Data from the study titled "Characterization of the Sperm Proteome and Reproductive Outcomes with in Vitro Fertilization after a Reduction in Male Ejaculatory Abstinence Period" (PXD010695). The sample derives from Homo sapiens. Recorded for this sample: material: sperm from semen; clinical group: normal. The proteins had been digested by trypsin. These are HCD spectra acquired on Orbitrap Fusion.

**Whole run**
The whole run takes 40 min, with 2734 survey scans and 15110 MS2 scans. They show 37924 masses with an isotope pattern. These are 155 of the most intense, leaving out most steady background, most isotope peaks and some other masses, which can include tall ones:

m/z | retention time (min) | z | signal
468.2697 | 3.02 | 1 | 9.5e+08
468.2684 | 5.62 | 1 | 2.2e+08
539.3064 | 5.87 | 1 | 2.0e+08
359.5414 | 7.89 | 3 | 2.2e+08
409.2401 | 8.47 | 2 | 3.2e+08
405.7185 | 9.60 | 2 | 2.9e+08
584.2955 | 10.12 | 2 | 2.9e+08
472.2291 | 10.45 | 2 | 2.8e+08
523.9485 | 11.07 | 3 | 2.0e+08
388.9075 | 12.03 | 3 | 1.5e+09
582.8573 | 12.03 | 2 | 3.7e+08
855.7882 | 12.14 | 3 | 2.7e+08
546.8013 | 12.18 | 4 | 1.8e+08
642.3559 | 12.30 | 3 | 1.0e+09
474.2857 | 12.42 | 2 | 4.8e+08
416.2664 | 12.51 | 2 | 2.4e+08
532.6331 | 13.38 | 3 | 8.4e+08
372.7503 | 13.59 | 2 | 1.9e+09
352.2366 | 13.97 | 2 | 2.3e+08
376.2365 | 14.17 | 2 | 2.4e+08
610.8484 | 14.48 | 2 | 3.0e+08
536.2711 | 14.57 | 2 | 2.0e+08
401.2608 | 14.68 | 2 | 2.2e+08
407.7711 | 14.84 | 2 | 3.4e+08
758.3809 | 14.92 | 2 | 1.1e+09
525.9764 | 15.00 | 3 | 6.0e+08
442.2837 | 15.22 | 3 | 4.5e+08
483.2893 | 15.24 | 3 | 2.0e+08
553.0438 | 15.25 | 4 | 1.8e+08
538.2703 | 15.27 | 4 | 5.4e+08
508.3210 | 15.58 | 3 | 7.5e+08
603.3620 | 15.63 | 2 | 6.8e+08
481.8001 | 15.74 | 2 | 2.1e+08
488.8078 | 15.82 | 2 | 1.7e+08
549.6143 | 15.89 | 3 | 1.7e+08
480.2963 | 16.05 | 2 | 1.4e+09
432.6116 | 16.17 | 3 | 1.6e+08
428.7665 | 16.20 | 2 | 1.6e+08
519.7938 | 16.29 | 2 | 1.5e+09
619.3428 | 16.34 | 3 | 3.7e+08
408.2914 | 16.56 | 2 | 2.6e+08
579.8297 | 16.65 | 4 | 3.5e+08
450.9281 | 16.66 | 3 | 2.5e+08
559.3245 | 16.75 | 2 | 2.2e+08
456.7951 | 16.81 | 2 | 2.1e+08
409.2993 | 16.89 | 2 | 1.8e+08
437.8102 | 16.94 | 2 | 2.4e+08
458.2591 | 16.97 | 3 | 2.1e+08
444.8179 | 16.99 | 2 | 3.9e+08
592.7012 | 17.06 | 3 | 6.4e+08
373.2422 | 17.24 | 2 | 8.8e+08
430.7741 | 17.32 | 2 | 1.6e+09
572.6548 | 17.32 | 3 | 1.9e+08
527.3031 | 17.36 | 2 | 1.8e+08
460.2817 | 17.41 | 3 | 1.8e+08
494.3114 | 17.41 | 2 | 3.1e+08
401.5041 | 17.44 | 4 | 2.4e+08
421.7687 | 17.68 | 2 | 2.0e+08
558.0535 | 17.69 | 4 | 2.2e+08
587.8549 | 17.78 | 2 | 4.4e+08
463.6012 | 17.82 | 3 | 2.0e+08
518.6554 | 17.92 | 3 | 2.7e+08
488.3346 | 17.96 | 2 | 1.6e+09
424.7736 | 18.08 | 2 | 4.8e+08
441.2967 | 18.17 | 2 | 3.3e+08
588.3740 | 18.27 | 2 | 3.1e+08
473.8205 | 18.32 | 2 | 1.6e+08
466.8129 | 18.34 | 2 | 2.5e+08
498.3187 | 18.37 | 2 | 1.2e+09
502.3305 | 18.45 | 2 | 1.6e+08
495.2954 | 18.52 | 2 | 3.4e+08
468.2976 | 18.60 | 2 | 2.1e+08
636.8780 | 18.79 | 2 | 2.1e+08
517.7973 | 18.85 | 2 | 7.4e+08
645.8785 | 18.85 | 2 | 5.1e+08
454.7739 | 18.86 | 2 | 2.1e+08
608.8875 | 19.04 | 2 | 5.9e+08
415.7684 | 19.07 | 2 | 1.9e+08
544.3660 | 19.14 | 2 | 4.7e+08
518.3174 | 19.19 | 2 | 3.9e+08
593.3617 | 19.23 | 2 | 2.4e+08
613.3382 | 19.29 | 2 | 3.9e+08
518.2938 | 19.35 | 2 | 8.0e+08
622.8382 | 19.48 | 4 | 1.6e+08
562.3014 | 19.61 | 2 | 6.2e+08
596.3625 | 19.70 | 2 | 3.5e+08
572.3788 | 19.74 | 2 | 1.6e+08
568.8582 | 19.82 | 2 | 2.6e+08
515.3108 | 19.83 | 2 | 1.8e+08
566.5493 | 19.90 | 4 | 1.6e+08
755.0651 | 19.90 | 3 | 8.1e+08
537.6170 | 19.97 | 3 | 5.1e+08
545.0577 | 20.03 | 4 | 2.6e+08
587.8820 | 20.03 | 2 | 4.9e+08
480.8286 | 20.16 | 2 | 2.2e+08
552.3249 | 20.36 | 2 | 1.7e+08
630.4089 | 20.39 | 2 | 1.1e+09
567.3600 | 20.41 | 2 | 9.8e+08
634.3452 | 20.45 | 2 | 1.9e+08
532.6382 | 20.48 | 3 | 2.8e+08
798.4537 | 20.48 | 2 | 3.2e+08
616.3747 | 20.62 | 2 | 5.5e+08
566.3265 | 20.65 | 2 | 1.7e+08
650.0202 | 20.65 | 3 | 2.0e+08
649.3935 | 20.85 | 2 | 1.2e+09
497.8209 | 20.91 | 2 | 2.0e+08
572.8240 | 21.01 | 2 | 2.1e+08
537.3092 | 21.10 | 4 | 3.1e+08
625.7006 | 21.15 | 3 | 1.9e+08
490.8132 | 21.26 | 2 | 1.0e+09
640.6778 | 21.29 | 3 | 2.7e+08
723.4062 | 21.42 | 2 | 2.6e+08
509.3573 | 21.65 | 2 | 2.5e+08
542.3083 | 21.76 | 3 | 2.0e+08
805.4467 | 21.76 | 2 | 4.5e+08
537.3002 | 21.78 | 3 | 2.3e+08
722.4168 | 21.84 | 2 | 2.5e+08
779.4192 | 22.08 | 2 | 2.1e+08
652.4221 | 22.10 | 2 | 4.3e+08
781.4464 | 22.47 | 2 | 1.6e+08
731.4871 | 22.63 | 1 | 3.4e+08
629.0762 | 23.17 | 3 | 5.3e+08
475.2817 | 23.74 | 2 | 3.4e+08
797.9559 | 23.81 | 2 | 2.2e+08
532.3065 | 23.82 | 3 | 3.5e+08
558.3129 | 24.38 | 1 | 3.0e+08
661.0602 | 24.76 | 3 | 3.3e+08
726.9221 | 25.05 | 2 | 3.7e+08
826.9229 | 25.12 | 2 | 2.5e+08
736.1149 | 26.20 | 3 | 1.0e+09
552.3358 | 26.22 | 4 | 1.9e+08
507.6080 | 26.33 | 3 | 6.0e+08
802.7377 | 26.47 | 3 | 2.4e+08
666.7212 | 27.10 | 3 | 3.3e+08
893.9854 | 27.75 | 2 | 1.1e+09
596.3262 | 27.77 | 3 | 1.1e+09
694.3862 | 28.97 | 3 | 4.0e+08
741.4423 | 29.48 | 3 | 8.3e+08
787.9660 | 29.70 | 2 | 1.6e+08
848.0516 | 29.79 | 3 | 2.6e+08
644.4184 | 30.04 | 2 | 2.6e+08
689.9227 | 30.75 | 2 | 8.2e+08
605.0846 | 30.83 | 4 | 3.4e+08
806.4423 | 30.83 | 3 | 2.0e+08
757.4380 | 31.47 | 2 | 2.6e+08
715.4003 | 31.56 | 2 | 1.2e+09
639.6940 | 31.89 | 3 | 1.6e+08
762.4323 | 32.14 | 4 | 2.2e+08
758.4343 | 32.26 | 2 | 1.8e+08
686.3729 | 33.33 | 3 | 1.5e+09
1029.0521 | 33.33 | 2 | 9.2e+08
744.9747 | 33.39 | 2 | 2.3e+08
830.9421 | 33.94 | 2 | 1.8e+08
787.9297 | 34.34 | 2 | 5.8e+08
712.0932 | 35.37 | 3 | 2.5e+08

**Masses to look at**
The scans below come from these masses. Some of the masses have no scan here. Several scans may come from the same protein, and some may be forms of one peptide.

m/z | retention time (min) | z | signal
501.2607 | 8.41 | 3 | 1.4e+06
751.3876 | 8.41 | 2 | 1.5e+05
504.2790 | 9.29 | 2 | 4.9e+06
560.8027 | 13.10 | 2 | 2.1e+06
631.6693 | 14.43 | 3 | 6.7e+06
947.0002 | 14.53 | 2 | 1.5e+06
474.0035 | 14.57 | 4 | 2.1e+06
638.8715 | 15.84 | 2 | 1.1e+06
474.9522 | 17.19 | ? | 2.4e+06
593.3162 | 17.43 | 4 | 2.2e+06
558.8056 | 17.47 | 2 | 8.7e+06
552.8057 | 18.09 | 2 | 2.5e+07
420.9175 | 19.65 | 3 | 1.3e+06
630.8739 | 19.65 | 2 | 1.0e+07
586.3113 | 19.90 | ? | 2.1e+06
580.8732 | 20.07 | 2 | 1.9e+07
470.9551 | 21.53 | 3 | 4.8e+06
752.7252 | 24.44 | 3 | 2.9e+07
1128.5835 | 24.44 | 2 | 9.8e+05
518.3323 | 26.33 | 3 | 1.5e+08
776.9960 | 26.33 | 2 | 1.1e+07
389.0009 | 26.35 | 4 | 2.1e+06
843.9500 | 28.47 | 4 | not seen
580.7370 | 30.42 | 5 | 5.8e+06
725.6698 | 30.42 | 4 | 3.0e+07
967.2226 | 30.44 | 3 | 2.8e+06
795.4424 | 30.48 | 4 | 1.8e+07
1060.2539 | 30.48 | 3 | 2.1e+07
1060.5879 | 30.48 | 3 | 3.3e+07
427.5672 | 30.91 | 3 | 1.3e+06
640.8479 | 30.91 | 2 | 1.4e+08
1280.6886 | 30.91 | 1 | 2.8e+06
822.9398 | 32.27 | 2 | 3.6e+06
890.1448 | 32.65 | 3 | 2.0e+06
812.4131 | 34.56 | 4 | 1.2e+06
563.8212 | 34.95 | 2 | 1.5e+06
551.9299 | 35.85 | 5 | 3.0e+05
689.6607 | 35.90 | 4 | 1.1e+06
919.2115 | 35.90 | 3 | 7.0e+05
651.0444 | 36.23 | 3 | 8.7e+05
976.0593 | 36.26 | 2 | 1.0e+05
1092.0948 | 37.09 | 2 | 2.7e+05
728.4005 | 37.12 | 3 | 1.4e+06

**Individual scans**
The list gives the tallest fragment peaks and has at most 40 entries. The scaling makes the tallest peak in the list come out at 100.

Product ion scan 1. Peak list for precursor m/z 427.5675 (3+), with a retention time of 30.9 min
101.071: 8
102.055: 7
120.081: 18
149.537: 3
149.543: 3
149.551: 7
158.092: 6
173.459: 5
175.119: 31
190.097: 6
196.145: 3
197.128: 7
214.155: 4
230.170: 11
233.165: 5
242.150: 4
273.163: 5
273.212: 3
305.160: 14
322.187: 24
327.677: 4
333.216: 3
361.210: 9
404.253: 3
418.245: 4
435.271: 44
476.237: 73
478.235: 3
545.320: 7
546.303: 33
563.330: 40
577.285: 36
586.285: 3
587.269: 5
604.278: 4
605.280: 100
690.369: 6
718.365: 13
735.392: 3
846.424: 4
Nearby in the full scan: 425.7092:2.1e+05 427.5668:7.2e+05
What each peak is: 175.12 y1, 322.19 y2, 435.27 y3, 563.33 y4, 361.21 b1, 476.24 b2, 605.28 b3, 718.37 b4, 846.42 b5, 158.09 y1-NH3, 305.16 y2-NH3, 418.25 y3-NH3, 545.32 y4-H2O, 546.30 y4-NH3, 587.27 b3-H2O, 333.22 a1, 577.29 a3, 690.37 a4, 214.16 internal LQ-CO, 242.15 internal LQ, 101.07 imm. Q, 102.06 imm. E, 120.08 imm. F, 230.17 cleaved tag
Likeliest peptide: (tmt)-MDELQLFR
Confidence: 99%
Source protein: Transitional endoplasmic reticulum ATPase (VCP, P55072)

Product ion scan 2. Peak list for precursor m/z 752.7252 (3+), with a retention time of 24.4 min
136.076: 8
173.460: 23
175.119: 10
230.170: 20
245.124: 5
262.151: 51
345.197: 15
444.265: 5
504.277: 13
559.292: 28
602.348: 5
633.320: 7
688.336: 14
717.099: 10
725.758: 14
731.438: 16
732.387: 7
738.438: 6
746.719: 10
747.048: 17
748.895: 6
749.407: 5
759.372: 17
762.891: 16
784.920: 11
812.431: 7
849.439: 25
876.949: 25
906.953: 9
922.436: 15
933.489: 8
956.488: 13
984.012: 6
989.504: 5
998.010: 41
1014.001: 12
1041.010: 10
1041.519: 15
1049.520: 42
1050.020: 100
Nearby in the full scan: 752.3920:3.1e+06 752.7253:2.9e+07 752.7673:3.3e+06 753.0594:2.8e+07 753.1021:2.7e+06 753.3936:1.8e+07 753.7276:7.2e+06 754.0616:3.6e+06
What each peak is: 175.12 y1, 262.15 y2, 504.28 y4, 633.32 y5, 732.39 y6, 602.35 y8++, 749.41 y10++, 784.92 y11++, 849.44 y12++, 906.95 y13++, 956.49 y14++, 345.20 b1, 444.27 b2, 559.29 b3, 688.34 b4, 759.37 b5, 922.44 b6, 762.89 b9++, 812.43 b10++, 876.95 b11++, 933.49 b12++, 998.01 b13++, 1041.52 b14++, 245.12 y2-NH3, 989.50 b13-NH3++, 746.72 precursor-H2O+++, 747.05 precursor-NH3+++, 136.08 imm. Y, 230.17 cleaved tag
Likeliest peptide: (tmt)-DVDEAYMNK(tmt)VELESR
Confidence: 99%
Source protein: Keratin, type II cytoskeletal 8 (KRT8, P05787) (or a close relative)

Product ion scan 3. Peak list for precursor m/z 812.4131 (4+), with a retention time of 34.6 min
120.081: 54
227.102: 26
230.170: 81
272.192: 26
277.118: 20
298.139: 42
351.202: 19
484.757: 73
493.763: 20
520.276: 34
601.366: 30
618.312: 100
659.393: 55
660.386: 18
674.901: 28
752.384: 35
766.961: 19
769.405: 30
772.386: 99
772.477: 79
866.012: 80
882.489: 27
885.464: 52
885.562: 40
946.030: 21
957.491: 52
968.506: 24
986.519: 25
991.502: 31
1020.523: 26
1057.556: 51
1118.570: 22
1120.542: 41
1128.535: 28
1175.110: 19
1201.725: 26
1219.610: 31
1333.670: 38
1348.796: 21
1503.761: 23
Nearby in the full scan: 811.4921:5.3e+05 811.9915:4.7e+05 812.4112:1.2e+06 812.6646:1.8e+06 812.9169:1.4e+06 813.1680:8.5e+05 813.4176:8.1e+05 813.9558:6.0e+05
What each peak is: -
Likeliest peptide: no peptide assigned

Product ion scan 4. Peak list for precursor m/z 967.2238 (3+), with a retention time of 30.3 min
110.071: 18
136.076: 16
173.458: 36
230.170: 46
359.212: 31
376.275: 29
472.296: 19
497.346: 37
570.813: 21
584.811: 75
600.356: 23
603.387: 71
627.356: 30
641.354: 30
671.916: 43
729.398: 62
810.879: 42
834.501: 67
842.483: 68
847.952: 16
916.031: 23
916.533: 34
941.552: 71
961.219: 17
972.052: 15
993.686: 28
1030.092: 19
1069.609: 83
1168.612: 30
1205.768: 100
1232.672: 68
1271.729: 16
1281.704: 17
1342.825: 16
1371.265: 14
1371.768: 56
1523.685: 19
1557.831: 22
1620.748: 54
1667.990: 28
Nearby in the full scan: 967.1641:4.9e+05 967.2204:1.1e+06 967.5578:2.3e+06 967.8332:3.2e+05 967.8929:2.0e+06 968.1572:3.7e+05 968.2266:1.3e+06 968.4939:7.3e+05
What each peak is: 376.28 y1, 993.69 y4, 497.35 y4++, 1205.77 y6, 603.39 y6++, 1342.83 y7, 671.92 y7++, 1667.99 y10, 834.50 y10++, 916.03 y11++, 359.21 b1, 472.30 b2, 600.36 b3, 729.40 b4, 842.48 b5, 941.55 b6, 1069.61 b7, 1232.67 b8, 1557.83 b11, 847.95 b12++, 961.22 precursor-H2O+++, 110.07 imm. H, 136.08 imm. Y, 230.17 cleaved tag, 916.53 y11++ isotope
Likeliest peptide: (tmt)-ELQELVQYPVEHPDK(tmt)FLK(tmt)
Confidence: 99%
Source protein: Transitional endoplasmic reticulum ATPase (VCP, P55072)

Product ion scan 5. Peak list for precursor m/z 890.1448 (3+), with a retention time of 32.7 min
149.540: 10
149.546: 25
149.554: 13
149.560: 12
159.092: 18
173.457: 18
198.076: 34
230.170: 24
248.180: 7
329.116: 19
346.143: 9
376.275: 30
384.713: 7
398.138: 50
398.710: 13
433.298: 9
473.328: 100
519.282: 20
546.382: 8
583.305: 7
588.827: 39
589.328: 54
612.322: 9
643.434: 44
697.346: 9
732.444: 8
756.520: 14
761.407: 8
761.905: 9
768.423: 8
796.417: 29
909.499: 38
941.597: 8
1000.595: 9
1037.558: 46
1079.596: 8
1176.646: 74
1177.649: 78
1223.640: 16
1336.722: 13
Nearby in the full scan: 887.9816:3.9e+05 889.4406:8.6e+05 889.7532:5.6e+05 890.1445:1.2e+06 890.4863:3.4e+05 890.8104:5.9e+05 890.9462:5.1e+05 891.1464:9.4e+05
What each peak is: 376.28 y1, 473.33 y2, 643.43 y4, 756.52 y5, 1000.60 y7, 583.31 b3, 697.35 b4, 796.42 b5, 398.71 b5++, 909.50 b6, 1037.56 b7, 519.28 b7++, 1223.64 b8, 612.32 b8++, 1336.72 b9, 761.41 b11++, 768.42 a5, 159.09 imm. W, 230.17 cleaved tag, 761.91 b11++ isotope
Likeliest peptide: (tmt)-HTDNVIQWLNAM(ox)DEIGLPK(tmt)
Confidence: 99%
Source protein: Ras GTPase-activating-like protein IQGAP1 (IQGAP1, P46940)

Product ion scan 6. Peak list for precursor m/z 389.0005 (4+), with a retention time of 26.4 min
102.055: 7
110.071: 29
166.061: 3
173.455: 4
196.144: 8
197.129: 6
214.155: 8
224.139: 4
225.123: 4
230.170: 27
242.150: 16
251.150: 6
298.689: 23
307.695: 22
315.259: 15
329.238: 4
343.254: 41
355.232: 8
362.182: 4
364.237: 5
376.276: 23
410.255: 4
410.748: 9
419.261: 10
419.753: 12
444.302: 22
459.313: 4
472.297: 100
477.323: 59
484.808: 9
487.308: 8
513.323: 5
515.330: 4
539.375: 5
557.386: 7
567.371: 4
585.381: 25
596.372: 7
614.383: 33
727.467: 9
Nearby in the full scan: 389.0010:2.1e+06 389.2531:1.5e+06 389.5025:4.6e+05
What each peak is: 376.28 y1, 477.32 y2, 614.38 y3, 307.70 y3++, 727.47 y4, 364.24 y4++, 484.81 y6++, 343.25 b1, 472.30 b2, 585.38 b3, 459.31 y2-H2O, 596.37 y3-H2O, 298.69 y3-H2O++, 355.23 y4-H2O++, 419.26 y5-H2O++, 419.75 y5-NH3++, 567.37 b3-H2O, 315.26 a1, 444.30 a2, 557.39 a3, 214.16 internal LQ-CO, 242.15 internal LQ, 251.15 internal IH, 102.06 imm. E, 110.07 imm. H, 230.17 cleaved tag
Likeliest peptide: (tmt)-LEILQIHTK(tmt)
Confidence: 99%
Source protein: Transitional endoplasmic reticulum ATPase (VCP, P55072)

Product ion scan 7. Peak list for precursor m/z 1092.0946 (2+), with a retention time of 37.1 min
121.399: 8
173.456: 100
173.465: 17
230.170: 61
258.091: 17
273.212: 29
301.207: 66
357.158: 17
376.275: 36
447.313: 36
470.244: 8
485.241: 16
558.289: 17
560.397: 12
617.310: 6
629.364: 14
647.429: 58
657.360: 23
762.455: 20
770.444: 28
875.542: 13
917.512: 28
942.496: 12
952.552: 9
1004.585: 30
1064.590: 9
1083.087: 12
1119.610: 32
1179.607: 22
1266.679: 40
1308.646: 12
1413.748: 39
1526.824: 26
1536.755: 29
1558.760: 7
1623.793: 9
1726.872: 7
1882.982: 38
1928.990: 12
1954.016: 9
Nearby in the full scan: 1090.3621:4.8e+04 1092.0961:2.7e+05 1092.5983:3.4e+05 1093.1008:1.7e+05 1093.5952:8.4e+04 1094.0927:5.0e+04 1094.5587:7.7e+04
What each peak is: 376.28 y1, 447.31 y2, 560.40 y3, 647.43 y4, 762.46 y5, 875.54 y6, 1004.59 y7, 1119.61 y8, 1266.68 y9, 1413.75 y10, 1526.82 y11, 1882.98 y14, 301.21 b1, 558.29 b3, 657.36 b4, 770.44 b5, 917.51 b6, 1064.59 b7, 1179.61 b8, 1308.65 b9, 1536.76 b11, 1623.79 b12, 273.21 a1, 629.36 a4, 1083.09 precursor-H2O++, 258.09 internal PC(cam), 357.16 internal PC(cam)V, 470.24 internal PC(cam)VL, 617.31 internal PC(cam)VLF, 230.17 cleaved tag
Likeliest peptide: (tmt)-APC(cam)VLFFDELDSIAK(tmt)
Confidence: 99%
Source protein: Transitional endoplasmic reticulum ATPase (VCP, P55072)

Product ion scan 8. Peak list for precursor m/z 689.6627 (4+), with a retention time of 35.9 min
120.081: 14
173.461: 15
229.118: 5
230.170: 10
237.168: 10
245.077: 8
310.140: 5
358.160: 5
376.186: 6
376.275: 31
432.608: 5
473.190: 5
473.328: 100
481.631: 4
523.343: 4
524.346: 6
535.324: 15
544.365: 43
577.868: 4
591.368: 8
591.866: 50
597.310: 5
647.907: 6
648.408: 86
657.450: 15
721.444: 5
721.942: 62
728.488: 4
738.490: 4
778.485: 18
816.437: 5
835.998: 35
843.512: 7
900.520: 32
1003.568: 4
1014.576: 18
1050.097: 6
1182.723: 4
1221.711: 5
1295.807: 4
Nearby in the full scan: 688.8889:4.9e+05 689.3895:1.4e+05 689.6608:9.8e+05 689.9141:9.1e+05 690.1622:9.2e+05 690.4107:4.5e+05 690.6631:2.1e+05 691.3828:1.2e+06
What each peak is: 376.28 y1, 473.33 y2, 237.17 y2++, 544.37 y3, 657.45 y4, 728.49 y5, 843.51 y6, 535.32 b6++, 1182.72 b7, 591.87 b7++, 1295.81 b8, 648.41 b8++, 721.94 b9++, 778.49 b10++, 836.00 b11++, 900.52 b12++, 1014.58 b14++, 1050.10 b15++, 229.12 internal ID, 245.08 internal DE, 358.16 internal IDE, 376.19 internal FID, 473.19 internal DELD, 120.08 imm. F, 230.17 cleaved tag
Likeliest peptide: (tmt)-EK(tmt)NAPAIIFIDELDAIAPK(tmt)
Confidence: 99%
Source protein: Transitional endoplasmic reticulum ATPase (VCP, P55072)

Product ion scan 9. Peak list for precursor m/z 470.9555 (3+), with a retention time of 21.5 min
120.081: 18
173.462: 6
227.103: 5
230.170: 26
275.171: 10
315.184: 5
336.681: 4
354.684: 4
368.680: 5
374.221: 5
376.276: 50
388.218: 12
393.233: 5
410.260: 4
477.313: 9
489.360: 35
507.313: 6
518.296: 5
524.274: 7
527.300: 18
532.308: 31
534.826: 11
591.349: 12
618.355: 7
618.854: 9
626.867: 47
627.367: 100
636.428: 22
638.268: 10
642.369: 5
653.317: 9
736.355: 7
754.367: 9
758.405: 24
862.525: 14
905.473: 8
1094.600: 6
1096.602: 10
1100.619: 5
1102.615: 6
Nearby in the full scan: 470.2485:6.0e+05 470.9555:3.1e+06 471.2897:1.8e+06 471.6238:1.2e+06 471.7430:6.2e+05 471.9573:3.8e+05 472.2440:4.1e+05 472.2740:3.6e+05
What each peak is: 376.28 y1, 489.36 y2, 636.43 y3, 862.53 y5, 393.23 b1, 275.17 b2++, 388.22 b4++, 518.30 b6++, 532.31 b2-NH3, 315.18 b3-NH3++, 758.41 b4-NH3, 905.47 b5-NH3, 227.10 internal PE, 120.08 imm. F, 230.17 cleaved tag
Likeliest peptide: (tmt)-YRPEFLK(tmt)
Confidence: 99%
Source protein: Sedoheptulokinase (SHPK, Q9UHJ6)

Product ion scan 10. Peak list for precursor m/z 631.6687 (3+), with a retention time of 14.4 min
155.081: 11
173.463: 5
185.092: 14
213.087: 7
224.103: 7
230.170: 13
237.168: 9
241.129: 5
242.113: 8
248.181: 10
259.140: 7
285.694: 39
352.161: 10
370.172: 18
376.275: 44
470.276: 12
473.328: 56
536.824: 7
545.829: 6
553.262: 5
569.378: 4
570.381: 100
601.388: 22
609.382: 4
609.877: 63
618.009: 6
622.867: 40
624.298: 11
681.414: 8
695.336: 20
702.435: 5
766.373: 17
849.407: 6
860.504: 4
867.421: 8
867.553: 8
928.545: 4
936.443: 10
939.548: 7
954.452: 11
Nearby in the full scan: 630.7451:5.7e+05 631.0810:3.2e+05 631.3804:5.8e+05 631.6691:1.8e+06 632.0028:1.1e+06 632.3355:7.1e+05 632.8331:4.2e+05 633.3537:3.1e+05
What each peak is: 376.28 y1, 473.33 y2, 237.17 y2++, 570.38 y3, 285.69 y3++, 939.55 y7, 470.28 y7++, 213.09 b2, 553.26 b6, 624.30 b7, 695.34 b8, 766.37 b9, 867.42 b10, 954.45 b11, 681.41 y4-NH3, 849.41 b10-H2O, 936.44 b11-H2O, 185.09 a2, 155.08 internal PG, 224.10 internal SPG-H2O, 242.11 internal SPG, 370.17 internal PGSQ, 230.17 cleaved tag
Likeliest peptide: DPPATAAAATSPGSQPPK(tmt)
Confidence: 99%
Source protein: Mitochondrial pyruvate carrier 1-like protein (MPC1L, P0DKB6)

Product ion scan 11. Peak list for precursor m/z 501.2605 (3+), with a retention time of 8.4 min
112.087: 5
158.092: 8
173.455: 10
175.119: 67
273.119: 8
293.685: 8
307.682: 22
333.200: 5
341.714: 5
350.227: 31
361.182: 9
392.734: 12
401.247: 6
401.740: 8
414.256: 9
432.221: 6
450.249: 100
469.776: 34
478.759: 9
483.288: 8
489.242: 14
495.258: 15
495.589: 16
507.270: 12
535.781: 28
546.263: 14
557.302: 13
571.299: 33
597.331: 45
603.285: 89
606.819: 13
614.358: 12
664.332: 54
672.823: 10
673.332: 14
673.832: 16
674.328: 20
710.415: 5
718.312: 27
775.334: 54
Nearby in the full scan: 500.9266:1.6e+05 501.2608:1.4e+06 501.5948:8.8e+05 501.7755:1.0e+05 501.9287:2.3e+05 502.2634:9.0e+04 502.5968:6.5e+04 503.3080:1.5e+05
What each peak is: 175.12 y1, 361.18 y3, 432.22 y4, 489.24 y5, 546.26 y6, 603.29 y7, 718.31 y8, 775.33 y9, 614.36 b4, 307.68 b4++, 392.73 b6++, 450.25 b7++, 478.76 b8++, 507.27 b9++, 535.78 b10++, 571.30 b11++, 606.82 b12++, 664.33 b13++, 158.09 y1-NH3, 273.12 y2-NH3, 483.29 b3-NH3, 597.33 b4-NH3, 710.42 b5-NH3, 495.26 precursor-H2O+++, 495.59 precursor-NH3+++, 112.09 imm. R-NH3
Likeliest peptide: (tmt)-RGGNIGDGGGAADR
Confidence: 99%
Source protein: Transitional endoplasmic reticulum ATPase (VCP, P55072)

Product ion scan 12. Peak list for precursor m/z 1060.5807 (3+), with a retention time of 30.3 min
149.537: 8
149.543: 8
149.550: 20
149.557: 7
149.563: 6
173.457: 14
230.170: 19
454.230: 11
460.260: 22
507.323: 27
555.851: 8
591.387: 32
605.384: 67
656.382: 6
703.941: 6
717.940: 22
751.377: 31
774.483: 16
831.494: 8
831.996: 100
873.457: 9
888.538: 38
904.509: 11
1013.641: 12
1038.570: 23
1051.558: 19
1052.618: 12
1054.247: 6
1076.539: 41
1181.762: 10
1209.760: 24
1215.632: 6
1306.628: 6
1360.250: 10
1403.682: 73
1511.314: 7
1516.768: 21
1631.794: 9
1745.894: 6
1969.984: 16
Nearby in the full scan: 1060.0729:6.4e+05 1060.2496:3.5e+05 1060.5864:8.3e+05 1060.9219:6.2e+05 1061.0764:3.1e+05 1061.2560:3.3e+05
What each peak is: 751.38 y6, 1076.54 y9, 1306.63 y11, 1403.68 y12, 1516.77 y13, 1631.79 y14, 1969.98 y17, 1360.25 y22++, 460.26 b2, 656.38 b4, 1013.64 b5, 507.32 b5++, 555.85 b6++, 1209.76 b7, 605.38 b7++, 717.94 b9++, 774.48 b10++, 832.00 b11++, 888.54 b12++, 1181.76 a7, 1054.25 precursor-H2O+++, 454.23 internal PQLD, 230.17 cleaved tag
Likeliest peptide: (tmt)-TEPVK(tmt)PVPQLDLPTEPLDC(cam)LTTTR with an M+1 precursor
Confidence: 90%
Source protein: Stabilizer of axonemal microtubules 1 (SAXO1, Q8IYX7)

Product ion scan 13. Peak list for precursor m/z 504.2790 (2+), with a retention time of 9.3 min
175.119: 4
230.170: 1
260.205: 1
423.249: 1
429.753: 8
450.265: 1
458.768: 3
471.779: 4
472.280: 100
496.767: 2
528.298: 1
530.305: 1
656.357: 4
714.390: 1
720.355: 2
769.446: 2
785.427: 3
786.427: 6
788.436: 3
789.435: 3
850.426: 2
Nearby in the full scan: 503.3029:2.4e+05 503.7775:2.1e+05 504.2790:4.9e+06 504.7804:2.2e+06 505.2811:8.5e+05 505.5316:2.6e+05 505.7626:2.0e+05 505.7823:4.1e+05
What each peak is: 175.12 y1, 720.36 b5, 528.30 b4-CH4SO, 656.36 b5-CH4SO, 769.45 b6-CH4SO, 472.28 precursor-CH4SO++, 230.17 cleaved tag
Likeliest peptide: (tmt)-GTGM(ox)QIR
Confidence: 90%
Source protein: DnaJ homolog subfamily A member 1 (DNAJA1, P31689)

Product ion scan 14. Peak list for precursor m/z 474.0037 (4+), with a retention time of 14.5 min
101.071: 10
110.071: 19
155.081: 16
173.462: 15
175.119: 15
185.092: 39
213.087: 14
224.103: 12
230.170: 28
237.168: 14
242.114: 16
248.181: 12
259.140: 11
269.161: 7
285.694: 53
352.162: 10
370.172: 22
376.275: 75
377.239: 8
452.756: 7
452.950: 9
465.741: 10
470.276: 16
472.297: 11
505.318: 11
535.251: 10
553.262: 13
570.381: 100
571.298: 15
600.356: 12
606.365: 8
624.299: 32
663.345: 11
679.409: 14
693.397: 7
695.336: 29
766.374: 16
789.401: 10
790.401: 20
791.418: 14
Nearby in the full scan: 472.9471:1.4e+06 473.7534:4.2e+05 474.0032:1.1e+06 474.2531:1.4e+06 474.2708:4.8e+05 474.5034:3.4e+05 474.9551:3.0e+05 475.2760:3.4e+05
Same neutral mass as scan 10, in a different charge state and at about the same time. The peaks in common include scan 10's b7, b8, b9, y1, y2++, y3, y3++ and y7++.
What each peak is: 376.28 y1, 237.17 y2++, 570.38 y3, 285.69 y3++, 470.28 y7++, 213.09 b2, 553.26 b6, 624.30 b7, 695.34 b8, 766.37 b9, 535.25 b6-H2O, 185.09 a2, 155.08 internal PG, 224.10 internal SPG-H2O, 242.11 internal SPG, 370.17 internal PGSQ, 101.07 imm. Q, 230.17 cleaved tag
Likeliest peptide: DPPATAAAATSPGSQPPK(tmt)
Confidence: 99%
Source protein: Mitochondrial pyruvate carrier 1-like protein (MPC1L, P0DKB6)

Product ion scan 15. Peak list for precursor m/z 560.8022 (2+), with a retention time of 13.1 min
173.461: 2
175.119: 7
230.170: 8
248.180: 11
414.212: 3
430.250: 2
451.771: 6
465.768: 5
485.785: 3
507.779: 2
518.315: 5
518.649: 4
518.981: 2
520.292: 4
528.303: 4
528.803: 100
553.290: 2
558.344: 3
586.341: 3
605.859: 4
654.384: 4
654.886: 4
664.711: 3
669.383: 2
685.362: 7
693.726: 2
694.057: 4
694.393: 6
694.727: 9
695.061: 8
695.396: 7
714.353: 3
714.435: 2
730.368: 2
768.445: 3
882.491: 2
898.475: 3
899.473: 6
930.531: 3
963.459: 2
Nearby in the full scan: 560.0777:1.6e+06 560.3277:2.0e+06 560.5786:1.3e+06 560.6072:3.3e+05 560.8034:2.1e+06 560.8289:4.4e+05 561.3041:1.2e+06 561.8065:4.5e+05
What each peak is: 175.12 y1, 586.34 b3, 714.35 y6-CH4SO, 768.45 b5-CH4SO, 882.49 b6-CH4SO, 558.34 a3, 528.80 precursor-CH4SO++, 230.17 cleaved tag
Likeliest peptide: (tmt)-INEM(ox)VNR
Confidence: 90%
Source protein: N-acetyl-D-glucosamine kinase (NAGK, Q9UJ70)

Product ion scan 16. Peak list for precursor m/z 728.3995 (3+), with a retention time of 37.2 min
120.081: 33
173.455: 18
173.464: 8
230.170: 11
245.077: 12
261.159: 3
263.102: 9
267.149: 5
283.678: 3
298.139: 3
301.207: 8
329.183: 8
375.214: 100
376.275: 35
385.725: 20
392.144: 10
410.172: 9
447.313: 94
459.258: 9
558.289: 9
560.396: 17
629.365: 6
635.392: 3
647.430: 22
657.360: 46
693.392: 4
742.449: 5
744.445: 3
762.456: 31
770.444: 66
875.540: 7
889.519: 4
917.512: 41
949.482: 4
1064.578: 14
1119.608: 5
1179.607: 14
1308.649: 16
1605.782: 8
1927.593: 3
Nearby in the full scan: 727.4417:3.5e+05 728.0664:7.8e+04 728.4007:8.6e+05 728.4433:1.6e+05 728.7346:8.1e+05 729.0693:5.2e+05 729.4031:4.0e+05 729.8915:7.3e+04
The same neutral mass as scan 7, at another charge and at about the same time. Recurring here: scan 7's b9, y1, y2, y3, y4, y5, y6 and y8.
What each peak is: 376.28 y1, 447.31 y2, 560.40 y3, 647.43 y4, 762.46 y5, 875.54 y6, 1119.61 y8, 301.21 b1, 558.29 b3, 657.36 b4, 770.44 b5, 917.51 b6, 1064.58 b7, 1179.61 b8, 1308.65 b9, 744.45 y5-H2O, 1605.78 b12-H2O, 629.37 a4, 742.45 a5, 889.52 a6, 245.08 internal DE, 261.16 internal LF, 263.10 internal FD, 392.14 internal FDE, 410.17 internal FFD, 120.08 imm. F, 230.17 cleaved tag
Likeliest peptide: (tmt)-APC(cam)VLFFDELDSIAK(tmt)
Confidence: 99%
Source protein: Transitional endoplasmic reticulum ATPase (VCP, P55072)

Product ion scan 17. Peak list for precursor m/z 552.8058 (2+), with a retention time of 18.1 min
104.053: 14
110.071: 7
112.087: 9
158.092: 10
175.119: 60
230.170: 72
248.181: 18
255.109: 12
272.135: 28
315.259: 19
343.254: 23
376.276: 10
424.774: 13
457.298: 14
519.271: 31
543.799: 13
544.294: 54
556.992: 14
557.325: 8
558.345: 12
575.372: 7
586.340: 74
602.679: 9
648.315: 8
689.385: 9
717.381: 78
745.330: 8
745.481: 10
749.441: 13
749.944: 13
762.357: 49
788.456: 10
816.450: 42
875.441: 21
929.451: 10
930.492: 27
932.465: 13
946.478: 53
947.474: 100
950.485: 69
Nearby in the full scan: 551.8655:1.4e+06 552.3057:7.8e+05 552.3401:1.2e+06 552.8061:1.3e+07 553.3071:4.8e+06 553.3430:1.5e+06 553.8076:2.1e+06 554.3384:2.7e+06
What each peak is: 175.12 y1, 519.27 y4, 648.32 y5, 762.36 y6, 343.25 b1, 457.30 b2, 586.34 b3, 717.38 b4, 816.45 b5, 930.49 b6, 158.09 y1-NH3, 272.14 y2-NH3, 745.33 y6-NH3, 315.26 a1, 558.35 a3, 689.39 a4, 788.46 a5, 543.80 precursor-H2O++, 544.29 precursor-NH3++, 104.05 imm. M, 112.09 imm. R-NH3, 230.17 cleaved tag
Likeliest peptide: (tmt)-INEMVNR
Confidence: 99%
Source protein: N-acetyl-D-glucosamine kinase (NAGK, Q9UJ70)

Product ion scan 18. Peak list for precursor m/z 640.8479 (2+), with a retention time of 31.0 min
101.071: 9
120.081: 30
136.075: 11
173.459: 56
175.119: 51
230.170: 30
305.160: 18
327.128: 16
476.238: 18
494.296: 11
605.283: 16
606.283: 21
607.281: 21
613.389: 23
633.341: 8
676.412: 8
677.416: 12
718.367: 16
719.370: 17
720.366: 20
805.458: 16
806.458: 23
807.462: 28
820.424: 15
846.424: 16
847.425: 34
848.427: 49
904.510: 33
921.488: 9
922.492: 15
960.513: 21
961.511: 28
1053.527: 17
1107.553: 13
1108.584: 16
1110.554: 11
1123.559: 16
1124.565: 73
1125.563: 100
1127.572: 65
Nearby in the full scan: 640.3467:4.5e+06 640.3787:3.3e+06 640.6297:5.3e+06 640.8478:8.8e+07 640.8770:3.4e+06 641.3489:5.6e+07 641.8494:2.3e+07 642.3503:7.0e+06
The same neutral mass as scan 1, at another charge and at about the same time. The peaks in common include that scan's b2, b3, b4, b5 and y1.
What each peak is: 175.12 y1, 676.41 y5, 805.46 y6, 476.24 b2, 605.28 b3, 718.37 b4, 846.42 b5, 305.16 y2-NH3, 101.07 imm. Q, 120.08 imm. F, 230.17 cleaved tag
Likeliest peptide: (tmt)-MDELQLFR
Confidence: 99%
Source protein: Transitional endoplasmic reticulum ATPase (VCP, P55072)

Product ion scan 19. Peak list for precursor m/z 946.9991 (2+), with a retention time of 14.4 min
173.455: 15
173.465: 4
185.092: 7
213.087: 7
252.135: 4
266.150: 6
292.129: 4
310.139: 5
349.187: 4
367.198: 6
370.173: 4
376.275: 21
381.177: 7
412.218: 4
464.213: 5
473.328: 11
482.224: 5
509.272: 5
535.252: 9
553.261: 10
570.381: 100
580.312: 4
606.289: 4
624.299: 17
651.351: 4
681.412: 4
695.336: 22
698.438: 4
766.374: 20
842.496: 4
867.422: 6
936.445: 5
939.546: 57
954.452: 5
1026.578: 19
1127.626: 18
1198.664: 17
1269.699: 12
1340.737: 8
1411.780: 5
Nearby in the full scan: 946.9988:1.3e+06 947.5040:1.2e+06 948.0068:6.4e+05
The same neutral mass as scan 10, in a different charge state and at about the same time. The peaks in common include scan 10's b8, b9, b10, b11, y1, y2, y3 and y7.
What each peak is: 376.28 y1, 473.33 y2, 570.38 y3, 698.44 y4, 842.50 y6, 939.55 y7, 1026.58 y8, 1127.63 y9, 1198.66 y10, 1269.70 y11, 1340.74 y12, 1411.78 y13, 213.09 b2, 310.14 b3, 381.18 b4, 482.22 b5, 553.26 b6, 624.30 b7, 695.34 b8, 766.37 b9, 867.42 b10, 954.45 b11, 681.41 y4-NH3, 292.13 b3-H2O, 464.21 b5-H2O, 535.25 b6-H2O, 606.29 b7-H2O, 936.45 b11-H2O, 185.09 a2, 266.15 internal PPA, 367.20 internal PPAT, 370.17 internal PGSQ, 412.22 internal PATAA, 509.27 internal PPATAA
Likeliest peptide: DPPATAAAATSPGSQPPK(tmt)
Confidence: 99%
Source protein: Mitochondrial pyruvate carrier 1-like protein (MPC1L, P0DKB6)

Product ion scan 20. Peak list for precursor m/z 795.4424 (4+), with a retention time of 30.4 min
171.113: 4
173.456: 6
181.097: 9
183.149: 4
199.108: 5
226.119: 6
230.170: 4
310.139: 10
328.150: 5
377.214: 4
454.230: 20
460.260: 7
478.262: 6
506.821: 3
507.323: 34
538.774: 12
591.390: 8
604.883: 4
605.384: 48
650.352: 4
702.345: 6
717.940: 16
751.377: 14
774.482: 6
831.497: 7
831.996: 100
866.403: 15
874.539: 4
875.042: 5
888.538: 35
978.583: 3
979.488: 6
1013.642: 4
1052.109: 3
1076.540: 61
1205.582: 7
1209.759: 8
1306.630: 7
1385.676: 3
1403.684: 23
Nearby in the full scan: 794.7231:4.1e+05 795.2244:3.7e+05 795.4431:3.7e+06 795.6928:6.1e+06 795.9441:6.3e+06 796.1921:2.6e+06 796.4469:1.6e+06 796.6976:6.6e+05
What each peak is: 377.21 y3, 478.26 y4, 751.38 y6, 866.40 y7, 979.49 y8, 1076.54 y9, 538.77 y9++, 1205.58 y10, 1306.63 y11, 1403.68 y12, 702.35 y12++, 460.26 b2, 1013.64 b5, 507.32 b5++, 1209.76 b7, 605.38 b7++, 717.94 b9++, 774.48 b10++, 832.00 b11++, 888.54 b12++, 1052.11 b15++, 1385.68 y12-H2O, 978.58 b14-H2O++, 171.11 internal PT-CO, 181.10 internal PT-H2O, 199.11 internal PT, 226.12 internal PQ, 310.14 internal PTE-H2O, 328.15 internal PTE, 454.23 internal PQLD, 650.35 internal PVPQLD, 230.17 cleaved tag
Likeliest peptide: (tmt)-TEPVK(tmt)PVPQLDLPTEPLDC(cam)LTTTR
Confidence: 99%
Source protein: Stabilizer of axonemal microtubules 1 (SAXO1, Q8IYX7)

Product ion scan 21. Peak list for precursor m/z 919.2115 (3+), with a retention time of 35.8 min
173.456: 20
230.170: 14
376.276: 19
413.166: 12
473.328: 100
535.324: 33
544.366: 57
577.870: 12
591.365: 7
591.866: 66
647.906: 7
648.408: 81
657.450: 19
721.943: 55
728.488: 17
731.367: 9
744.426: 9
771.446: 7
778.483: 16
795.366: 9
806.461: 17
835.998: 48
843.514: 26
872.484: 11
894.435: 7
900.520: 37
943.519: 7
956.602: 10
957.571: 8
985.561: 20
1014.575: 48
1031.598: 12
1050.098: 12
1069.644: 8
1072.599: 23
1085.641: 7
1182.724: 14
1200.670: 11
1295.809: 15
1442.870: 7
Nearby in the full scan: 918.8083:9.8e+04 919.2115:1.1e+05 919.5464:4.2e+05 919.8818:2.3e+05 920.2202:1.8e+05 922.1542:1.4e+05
Same neutral mass as scan 8, at another charge and at about the same time. Shared peaks include scan 8's b14++, b15++, y1, y2, y3, y4, y5 and y6.
What each peak is: 376.28 y1, 473.33 y2, 544.37 y3, 657.45 y4, 728.49 y5, 843.51 y6, 956.60 y7, 1085.64 y8, 1200.67 y9, 1069.64 b6, 535.32 b6++, 1182.72 b7, 591.87 b7++, 1295.81 b8, 648.41 b8++, 1442.87 b9, 721.94 b9++, 778.48 b10++, 836.00 b11++, 900.52 b12++, 1014.58 b14++, 1050.10 b15++, 230.17 cleaved tag
Likeliest peptide: (tmt)-EK(tmt)NAPAIIFIDELDAIAPK(tmt)
Confidence: 98%
Source protein: Transitional endoplasmic reticulum ATPase (VCP, P55072)

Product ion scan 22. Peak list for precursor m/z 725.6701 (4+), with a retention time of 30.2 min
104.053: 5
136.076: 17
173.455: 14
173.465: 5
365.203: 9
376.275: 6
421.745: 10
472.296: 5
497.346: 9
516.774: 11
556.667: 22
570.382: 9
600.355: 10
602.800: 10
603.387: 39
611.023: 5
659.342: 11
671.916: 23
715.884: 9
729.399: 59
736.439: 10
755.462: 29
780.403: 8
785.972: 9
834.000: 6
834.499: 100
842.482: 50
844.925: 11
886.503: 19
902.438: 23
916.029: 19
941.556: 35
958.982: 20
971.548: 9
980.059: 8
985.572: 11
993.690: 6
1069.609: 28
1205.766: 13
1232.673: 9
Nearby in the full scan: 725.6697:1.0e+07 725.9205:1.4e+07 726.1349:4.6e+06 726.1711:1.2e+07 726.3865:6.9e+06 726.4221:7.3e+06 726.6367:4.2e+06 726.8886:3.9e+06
The same neutral mass as scan 4, in a different charge state and at about the same time. The peaks in common include that scan's y1, y4, y4++, y6, y6++, y7++, y10++ and y11++.
What each peak is: 376.28 y1, 993.69 y4, 497.35 y4++, 1205.77 y6, 603.39 y6++, 671.92 y7++, 736.44 y8++, 785.97 y9++, 834.50 y10++, 556.67 y10+++, 916.03 y11++, 611.02 y11+++, 980.06 y12++, 472.30 b2, 600.36 b3, 729.40 b4, 842.48 b5, 941.56 b6, 1069.61 b7, 1232.67 b8, 971.55 y12-NH3++, 136.08 imm. Y
Likeliest peptide: (tmt)-ELQELVQYPVEHPDK(tmt)FLK(tmt)
Confidence: 99%
Source protein: Transitional endoplasmic reticulum ATPase (VCP, P55072)

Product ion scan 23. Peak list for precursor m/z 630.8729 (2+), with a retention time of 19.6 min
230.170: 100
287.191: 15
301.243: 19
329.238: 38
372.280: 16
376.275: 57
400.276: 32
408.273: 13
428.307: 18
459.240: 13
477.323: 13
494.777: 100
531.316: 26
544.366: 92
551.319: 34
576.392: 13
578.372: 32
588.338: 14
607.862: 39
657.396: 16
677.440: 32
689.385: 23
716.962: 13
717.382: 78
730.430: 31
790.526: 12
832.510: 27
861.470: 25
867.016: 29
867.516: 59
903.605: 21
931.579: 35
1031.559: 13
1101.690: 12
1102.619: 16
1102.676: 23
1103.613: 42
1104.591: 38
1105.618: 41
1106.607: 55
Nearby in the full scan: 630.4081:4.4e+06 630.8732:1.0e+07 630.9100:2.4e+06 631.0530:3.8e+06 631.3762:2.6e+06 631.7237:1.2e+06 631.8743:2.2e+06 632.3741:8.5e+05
What each peak is: 376.28 y1, 544.37 y3, 730.43 y5, 861.47 y6, 287.19 b1, 400.28 b2, 531.32 b3, 588.34 b4, 717.38 b5, 372.28 a2, 689.39 a5, 230.17 cleaved tag
Likeliest peptide: (tmt)-GLMGEPAK(tmt)
Confidence: 99%
Source protein: Stabilizer of axonemal microtubules 1 (SAXO1, Q8IYX7)

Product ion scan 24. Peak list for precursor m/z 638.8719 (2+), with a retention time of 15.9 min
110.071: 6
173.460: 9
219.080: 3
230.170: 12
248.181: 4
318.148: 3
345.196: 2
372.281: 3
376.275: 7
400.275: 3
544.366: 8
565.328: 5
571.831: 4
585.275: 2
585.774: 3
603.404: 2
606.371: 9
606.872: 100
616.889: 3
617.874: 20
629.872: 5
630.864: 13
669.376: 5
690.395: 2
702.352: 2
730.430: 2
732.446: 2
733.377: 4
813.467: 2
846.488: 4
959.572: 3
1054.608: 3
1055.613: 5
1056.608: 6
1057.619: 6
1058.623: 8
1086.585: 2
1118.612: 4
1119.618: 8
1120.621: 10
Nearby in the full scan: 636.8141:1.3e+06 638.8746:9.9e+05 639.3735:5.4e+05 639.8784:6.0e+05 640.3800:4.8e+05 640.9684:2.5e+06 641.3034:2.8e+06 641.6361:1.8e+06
Against scan 23, this peptide measures about 16.00 Da heavier. Shared peaks include scan 23's b2, y1, y3 and y5. Moved by the same mass: that scan's b5 to 733.38.
What each peak is: 376.28 y1, 544.37 y3, 730.43 y5, 400.28 b2, 733.38 b5, 813.47 y6-CH4SO, 669.38 b5-CH4SO, 372.28 a2, 606.87 precursor-CH4SO++, 230.17 cleaved tag
Likeliest peptide: (tmt)-GLM(ox)GEPAK(tmt)
Confidence: 90%
Source protein: Stabilizer of axonemal microtubules 1 (SAXO1, Q8IYX7)

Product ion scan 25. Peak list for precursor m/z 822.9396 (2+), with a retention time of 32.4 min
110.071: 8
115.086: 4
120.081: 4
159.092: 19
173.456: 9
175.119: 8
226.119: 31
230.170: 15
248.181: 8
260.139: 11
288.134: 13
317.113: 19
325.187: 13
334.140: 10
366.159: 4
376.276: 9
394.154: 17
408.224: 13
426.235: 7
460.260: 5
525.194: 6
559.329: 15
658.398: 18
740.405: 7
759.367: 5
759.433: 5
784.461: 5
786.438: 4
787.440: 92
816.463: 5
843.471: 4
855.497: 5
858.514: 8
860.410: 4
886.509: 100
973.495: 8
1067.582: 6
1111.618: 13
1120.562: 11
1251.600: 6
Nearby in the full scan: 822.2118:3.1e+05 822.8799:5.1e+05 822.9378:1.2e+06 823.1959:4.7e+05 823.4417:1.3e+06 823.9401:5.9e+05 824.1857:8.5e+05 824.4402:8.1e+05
What each peak is: 334.14 y2, 759.37 y6, 460.26 b2, 559.33 b3, 658.40 b4, 787.44 b5, 886.51 b6, 1111.62 b8, 858.51 a6, 226.12 internal PQ, 260.14 internal TW-CO, 288.13 internal TW, 325.19 internal VPQ, 426.24 internal PQVT, 159.09 imm. W, 230.17 cleaved tag
Likeliest peptide: (tmt)-ETVVEVPQVTWE
Confidence: 99%
Source protein: Transitional endoplasmic reticulum ATPase (VCP, P55072)

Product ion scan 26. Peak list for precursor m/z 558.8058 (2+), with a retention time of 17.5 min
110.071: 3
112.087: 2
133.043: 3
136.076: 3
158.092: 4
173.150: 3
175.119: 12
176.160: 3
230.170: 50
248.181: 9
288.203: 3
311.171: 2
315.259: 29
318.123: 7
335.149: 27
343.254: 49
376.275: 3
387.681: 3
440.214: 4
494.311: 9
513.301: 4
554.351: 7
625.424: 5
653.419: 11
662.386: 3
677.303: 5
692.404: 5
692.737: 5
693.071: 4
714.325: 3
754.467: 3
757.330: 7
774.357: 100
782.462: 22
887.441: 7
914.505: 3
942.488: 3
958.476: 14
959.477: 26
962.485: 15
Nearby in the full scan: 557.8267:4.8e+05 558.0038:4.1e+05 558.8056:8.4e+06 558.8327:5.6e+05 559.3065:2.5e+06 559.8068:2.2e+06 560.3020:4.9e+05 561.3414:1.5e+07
What each peak is: 175.12 y1, 335.15 y2, 677.30 y6, 774.36 y7, 387.68 y7++, 343.25 b1, 554.35 b4, 653.42 b5, 782.46 b6, 942.49 b7, 158.09 y1-NH3, 318.12 y2-NH3, 757.33 y7-NH3, 315.26 a1, 625.42 a5, 754.47 a6, 311.17 internal PGGV, 440.21 internal PGGVE, 112.09 imm. R-NH3, 133.04 imm. C(cam), 230.17 cleaved tag
Likeliest peptide: (tmt)-LPGGVEC(cam)R
Confidence: 99%
Source protein: Epithelial discoidin domain-containing receptor 1 (DDR1, Q08345)

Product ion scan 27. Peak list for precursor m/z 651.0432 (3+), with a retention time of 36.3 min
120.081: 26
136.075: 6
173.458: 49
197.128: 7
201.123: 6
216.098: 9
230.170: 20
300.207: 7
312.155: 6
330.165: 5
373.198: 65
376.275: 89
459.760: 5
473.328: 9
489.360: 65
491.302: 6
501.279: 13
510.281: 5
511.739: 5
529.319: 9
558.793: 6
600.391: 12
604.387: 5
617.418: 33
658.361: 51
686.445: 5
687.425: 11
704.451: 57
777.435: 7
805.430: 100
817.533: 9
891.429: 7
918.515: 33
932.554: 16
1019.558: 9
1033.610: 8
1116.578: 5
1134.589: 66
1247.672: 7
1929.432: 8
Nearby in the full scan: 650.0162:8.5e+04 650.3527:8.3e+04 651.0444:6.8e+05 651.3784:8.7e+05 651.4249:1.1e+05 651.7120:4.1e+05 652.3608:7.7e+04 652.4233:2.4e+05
What each peak is: 376.28 y1, 489.36 y2, 617.42 y3, 704.45 y4, 817.53 y5, 932.55 y6, 1033.61 y7, 529.32 b3, 658.36 b4, 805.43 b5, 918.52 b6, 1019.56 b7, 1134.59 b8, 1247.67 b9, 600.39 y3-NH3, 686.45 y4-H2O, 687.43 y4-NH3, 1116.58 b8-H2O, 777.44 a5, 201.12 internal LS, 216.10 internal SQ, 312.16 internal LTD-H2O, 330.17 internal LTD, 120.08 imm. F, 230.17 cleaved tag
Likeliest peptide: (tmt)-IGEEFLTDLSQLK(tmt)
Confidence: 99%
Source protein: Glycogen phosphorylase, brain form (PYGB, P11216)

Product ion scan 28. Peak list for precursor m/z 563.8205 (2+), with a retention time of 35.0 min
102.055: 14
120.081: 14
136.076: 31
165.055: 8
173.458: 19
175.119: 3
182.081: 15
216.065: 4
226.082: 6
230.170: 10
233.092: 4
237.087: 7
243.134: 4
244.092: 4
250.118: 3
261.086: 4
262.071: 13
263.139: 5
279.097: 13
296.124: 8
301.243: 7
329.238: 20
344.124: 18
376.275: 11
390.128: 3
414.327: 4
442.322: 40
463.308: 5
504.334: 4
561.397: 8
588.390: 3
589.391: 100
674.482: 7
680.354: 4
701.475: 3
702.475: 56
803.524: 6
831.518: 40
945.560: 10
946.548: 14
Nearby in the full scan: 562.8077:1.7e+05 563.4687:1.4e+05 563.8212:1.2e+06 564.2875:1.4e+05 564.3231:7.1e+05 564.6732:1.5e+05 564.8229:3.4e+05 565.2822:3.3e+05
What each peak is: 182.08 y1, 296.12 y2, 329.24 b1, 442.32 b2, 589.39 b3, 702.48 b4, 831.52 b5, 945.56 b6, 279.10 y2-NH3, 301.24 a1, 414.33 a2, 561.40 a3, 674.48 a4, 803.52 a5, 226.08 internal EN-H2O, 243.13 internal LE, 244.09 internal EN, 102.06 imm. E, 120.08 imm. F, 136.08 imm. Y, 230.17 cleaved tag
Likeliest peptide: (tmt)-VIFLENY
Confidence: 99%
Source protein: Glycogen phosphorylase, brain form (PYGB, P11216) (or a close relative)

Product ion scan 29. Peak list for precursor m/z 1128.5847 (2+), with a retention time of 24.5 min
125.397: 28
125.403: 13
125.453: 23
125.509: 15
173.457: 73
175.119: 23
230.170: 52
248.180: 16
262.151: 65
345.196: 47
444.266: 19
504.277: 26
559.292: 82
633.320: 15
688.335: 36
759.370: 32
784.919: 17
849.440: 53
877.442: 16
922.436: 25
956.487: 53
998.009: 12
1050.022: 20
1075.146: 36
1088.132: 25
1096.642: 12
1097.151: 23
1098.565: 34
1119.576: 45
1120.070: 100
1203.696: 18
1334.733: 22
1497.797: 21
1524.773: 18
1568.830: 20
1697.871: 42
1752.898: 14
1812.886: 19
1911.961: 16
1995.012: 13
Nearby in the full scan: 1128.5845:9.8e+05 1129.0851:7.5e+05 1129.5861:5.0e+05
Same neutral mass as scan 2, in a different charge state and at about the same time. Shared peaks include scan 2's b13++, y1, y2, y4, y5, y11++, y12++ and y14++.
What each peak is: 175.12 y1, 262.15 y2, 504.28 y4, 633.32 y5, 1203.70 y8, 1334.73 y9, 1497.80 y10, 1568.83 y11, 784.92 y11++, 1697.87 y12, 849.44 y12++, 1812.89 y13, 1911.96 y14, 956.49 y14++, 345.20 b1, 444.27 b2, 559.29 b3, 688.34 b4, 759.37 b5, 922.44 b6, 1524.77 b9, 1752.90 b11, 1995.01 b13, 998.01 b13++, 1119.58 precursor-H2O++, 1120.07 precursor-NH3++, 230.17 cleaved tag
Likeliest peptide: (tmt)-DVDEAYMNK(tmt)VELESR
Confidence: 99%
Source protein: Keratin, type II cytoskeletal 8 (KRT8, P05787) (or a close relative)

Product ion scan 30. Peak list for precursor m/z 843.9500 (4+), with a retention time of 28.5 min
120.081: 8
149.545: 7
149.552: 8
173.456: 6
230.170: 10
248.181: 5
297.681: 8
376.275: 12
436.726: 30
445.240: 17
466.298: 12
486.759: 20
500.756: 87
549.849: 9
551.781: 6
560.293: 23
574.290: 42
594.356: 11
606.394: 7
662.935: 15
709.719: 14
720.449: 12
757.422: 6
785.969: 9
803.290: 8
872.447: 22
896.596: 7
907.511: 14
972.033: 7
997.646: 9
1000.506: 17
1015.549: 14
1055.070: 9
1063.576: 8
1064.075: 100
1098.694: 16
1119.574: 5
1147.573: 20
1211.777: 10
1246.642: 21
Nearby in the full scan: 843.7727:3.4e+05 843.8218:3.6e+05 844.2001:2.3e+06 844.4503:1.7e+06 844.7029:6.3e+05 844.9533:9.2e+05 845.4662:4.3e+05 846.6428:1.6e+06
What each peak is: 376.28 y1, 896.60 y3, 997.65 y4, 1098.69 y5, 549.85 y5++, 1211.78 y6, 606.39 y6++, 662.94 y7++, 720.45 y8++, 785.97 y9++, 907.51 y11++, 972.03 y12++, 1015.55 y13++, 1064.08 y14++, 709.72 y14+++, 466.30 b2, 594.36 b3, 297.68 b3++, 757.42 b4, 872.45 b5, 436.73 b5++, 1000.51 b6, 500.76 b6++, 1147.57 b7, 574.29 b7++, 1246.64 b8, 1055.07 y14-H2O++, 1119.57 a7, 120.08 imm. F, 230.17 cleaved tag
Likeliest peptide: (tmt)-VHQYDQFVPSEENMDLLTTYK(tmt)K(tmt)
Confidence: 99%
Source protein: Stabilizer of axonemal microtubules 1 (SAXO1, Q8IYX7)

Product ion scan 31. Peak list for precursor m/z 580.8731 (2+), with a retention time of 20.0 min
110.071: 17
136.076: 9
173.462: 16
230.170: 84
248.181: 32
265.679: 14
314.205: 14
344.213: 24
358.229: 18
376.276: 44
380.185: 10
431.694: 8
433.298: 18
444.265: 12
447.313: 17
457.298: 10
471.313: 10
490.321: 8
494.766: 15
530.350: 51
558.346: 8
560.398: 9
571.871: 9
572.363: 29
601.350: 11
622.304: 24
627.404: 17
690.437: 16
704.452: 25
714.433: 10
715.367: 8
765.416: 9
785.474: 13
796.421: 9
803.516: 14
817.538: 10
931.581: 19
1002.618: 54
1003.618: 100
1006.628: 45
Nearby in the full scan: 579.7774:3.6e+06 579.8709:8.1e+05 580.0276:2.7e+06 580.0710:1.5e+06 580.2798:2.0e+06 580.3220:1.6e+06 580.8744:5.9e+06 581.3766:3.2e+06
What each peak is: 376.28 y1, 447.31 y2, 560.40 y3, 704.45 y5, 817.54 y6, 344.21 b1, 457.30 b2, 601.35 b4, 714.43 b5, 785.47 b6, 571.87 precursor-H2O++, 572.36 precursor-NH3++, 230.17 cleaved tag
Likeliest peptide: (tmt)-NLGSIAK(tmt)
Confidence: 99%
Source protein: Ras GTPase-activating-like protein IQGAP1 (IQGAP1, P46940)

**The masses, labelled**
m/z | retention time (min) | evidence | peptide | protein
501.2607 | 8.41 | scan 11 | (tmt)-RGGNIGDGGGAADR | VCP
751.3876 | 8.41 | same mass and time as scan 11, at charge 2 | (tmt)-RGGNIGDGGGAADR | VCP
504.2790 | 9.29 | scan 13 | (tmt)-GTGM(ox)QIR | DNAJA1
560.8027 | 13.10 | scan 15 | (tmt)-INEM(ox)VNR | NAGK
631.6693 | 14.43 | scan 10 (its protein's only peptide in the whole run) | DPPATAAAATSPGSQPPK(tmt) | MPC1L (rests on one peptide)
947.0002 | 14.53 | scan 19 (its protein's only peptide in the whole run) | DPPATAAAATSPGSQPPK(tmt) | MPC1L (rests on one peptide)
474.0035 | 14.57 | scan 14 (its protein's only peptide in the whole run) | DPPATAAAATSPGSQPPK(tmt) | MPC1L (rests on one peptide)
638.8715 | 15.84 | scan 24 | (tmt)-GLM(ox)GEPAK(tmt) | SAXO1
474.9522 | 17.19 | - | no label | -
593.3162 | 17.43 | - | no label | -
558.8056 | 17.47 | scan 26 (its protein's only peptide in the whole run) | (tmt)-LPGGVEC(cam)R | DDR1 (rests on one peptide)
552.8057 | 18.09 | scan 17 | (tmt)-INEMVNR | NAGK
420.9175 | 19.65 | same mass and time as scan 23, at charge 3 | (tmt)-GLMGEPAK(tmt) | SAXO1
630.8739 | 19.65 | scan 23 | (tmt)-GLMGEPAK(tmt) | SAXO1
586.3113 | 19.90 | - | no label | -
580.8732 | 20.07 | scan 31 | (tmt)-NLGSIAK(tmt) | IQGAP1
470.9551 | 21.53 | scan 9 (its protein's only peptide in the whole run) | (tmt)-YRPEFLK(tmt) | SHPK (rests on one peptide)
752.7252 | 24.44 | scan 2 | (tmt)-DVDEAYMNK(tmt)VELESR | KRT8 (or a close relative)
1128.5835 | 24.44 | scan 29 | (tmt)-DVDEAYMNK(tmt)VELESR | KRT8 (or a close relative)
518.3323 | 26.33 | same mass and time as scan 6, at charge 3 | (tmt)-LEILQIHTK(tmt) | VCP
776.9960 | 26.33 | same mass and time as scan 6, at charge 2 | (tmt)-LEILQIHTK(tmt) | VCP
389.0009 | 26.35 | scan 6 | (tmt)-LEILQIHTK(tmt) | VCP
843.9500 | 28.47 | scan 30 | (tmt)-VHQYDQFVPSEENMDLLTTYK(tmt)K(tmt) | SAXO1
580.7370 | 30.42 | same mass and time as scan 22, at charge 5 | (tmt)-ELQELVQYPVEHPDK(tmt)FLK(tmt) | VCP
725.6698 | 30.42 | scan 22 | (tmt)-ELQELVQYPVEHPDK(tmt)FLK(tmt) | VCP
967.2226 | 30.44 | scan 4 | (tmt)-ELQELVQYPVEHPDK(tmt)FLK(tmt) | VCP
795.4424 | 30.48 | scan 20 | (tmt)-TEPVK(tmt)PVPQLDLPTEPLDC(cam)LTTTR | SAXO1
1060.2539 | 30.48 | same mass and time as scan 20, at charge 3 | (tmt)-TEPVK(tmt)PVPQLDLPTEPLDC(cam)LTTTR | SAXO1
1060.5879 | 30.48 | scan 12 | (tmt)-TEPVK(tmt)PVPQLDLPTEPLDC(cam)LTTTR with an M+1 precursor | SAXO1
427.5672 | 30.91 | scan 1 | (tmt)-MDELQLFR | VCP
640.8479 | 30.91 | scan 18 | (tmt)-MDELQLFR | VCP
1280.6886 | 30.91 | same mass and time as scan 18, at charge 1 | (tmt)-MDELQLFR | VCP
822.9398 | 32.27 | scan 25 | (tmt)-ETVVEVPQVTWE | VCP
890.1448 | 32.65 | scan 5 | (tmt)-HTDNVIQWLNAM(ox)DEIGLPK(tmt) | IQGAP1
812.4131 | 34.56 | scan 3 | no label | -
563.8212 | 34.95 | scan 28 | (tmt)-VIFLENY | PYGB (or a close relative)
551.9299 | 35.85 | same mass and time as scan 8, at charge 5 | (tmt)-EK(tmt)NAPAIIFIDELDAIAPK(tmt) | VCP
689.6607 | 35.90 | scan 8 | (tmt)-EK(tmt)NAPAIIFIDELDAIAPK(tmt) | VCP
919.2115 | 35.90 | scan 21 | (tmt)-EK(tmt)NAPAIIFIDELDAIAPK(tmt) | VCP
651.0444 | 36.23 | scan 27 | (tmt)-IGEEFLTDLSQLK(tmt) | PYGB
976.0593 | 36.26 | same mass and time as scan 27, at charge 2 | (tmt)-IGEEFLTDLSQLK(tmt) | PYGB
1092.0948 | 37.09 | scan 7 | (tmt)-APC(cam)VLFFDELDSIAK(tmt) | VCP
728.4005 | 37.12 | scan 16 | (tmt)-APC(cam)VLFFDELDSIAK(tmt) | VCP

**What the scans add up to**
- Scans 1, 4, 6, 7, 8, 11, 16, 18, 21, 22 and 25: 7 peptides of Transitional endoplasmic reticulum ATPase (VCP, P55072). These scans cover residues 46-53, 294-312, 378-386, 466-477, 488-505, 570-584 and 586-599 of its 806 residues.
- Scans 5 and 31: 2 peptides of Ras GTPase-activating-like protein IQGAP1 (IQGAP1, P46940). These scans cover residues 112-130 and 1224-1230 of its 1657 residues.
- Scans 12, 20, 23, 24 and 30: 3 peptides of Stabilizer of axonemal microtubules 1 (SAXO1, Q8IYX7). These scans cover residues 86-107, 246-253 and 352-375 of its 474 residues.
- Scans 27 and 28: 2 peptides of Glycogen phosphorylase, brain form (PYGB, P11216). These scans cover residues 508-520 and 643-649 of its 843 residues. 1 of the peptides could also come from a close relative.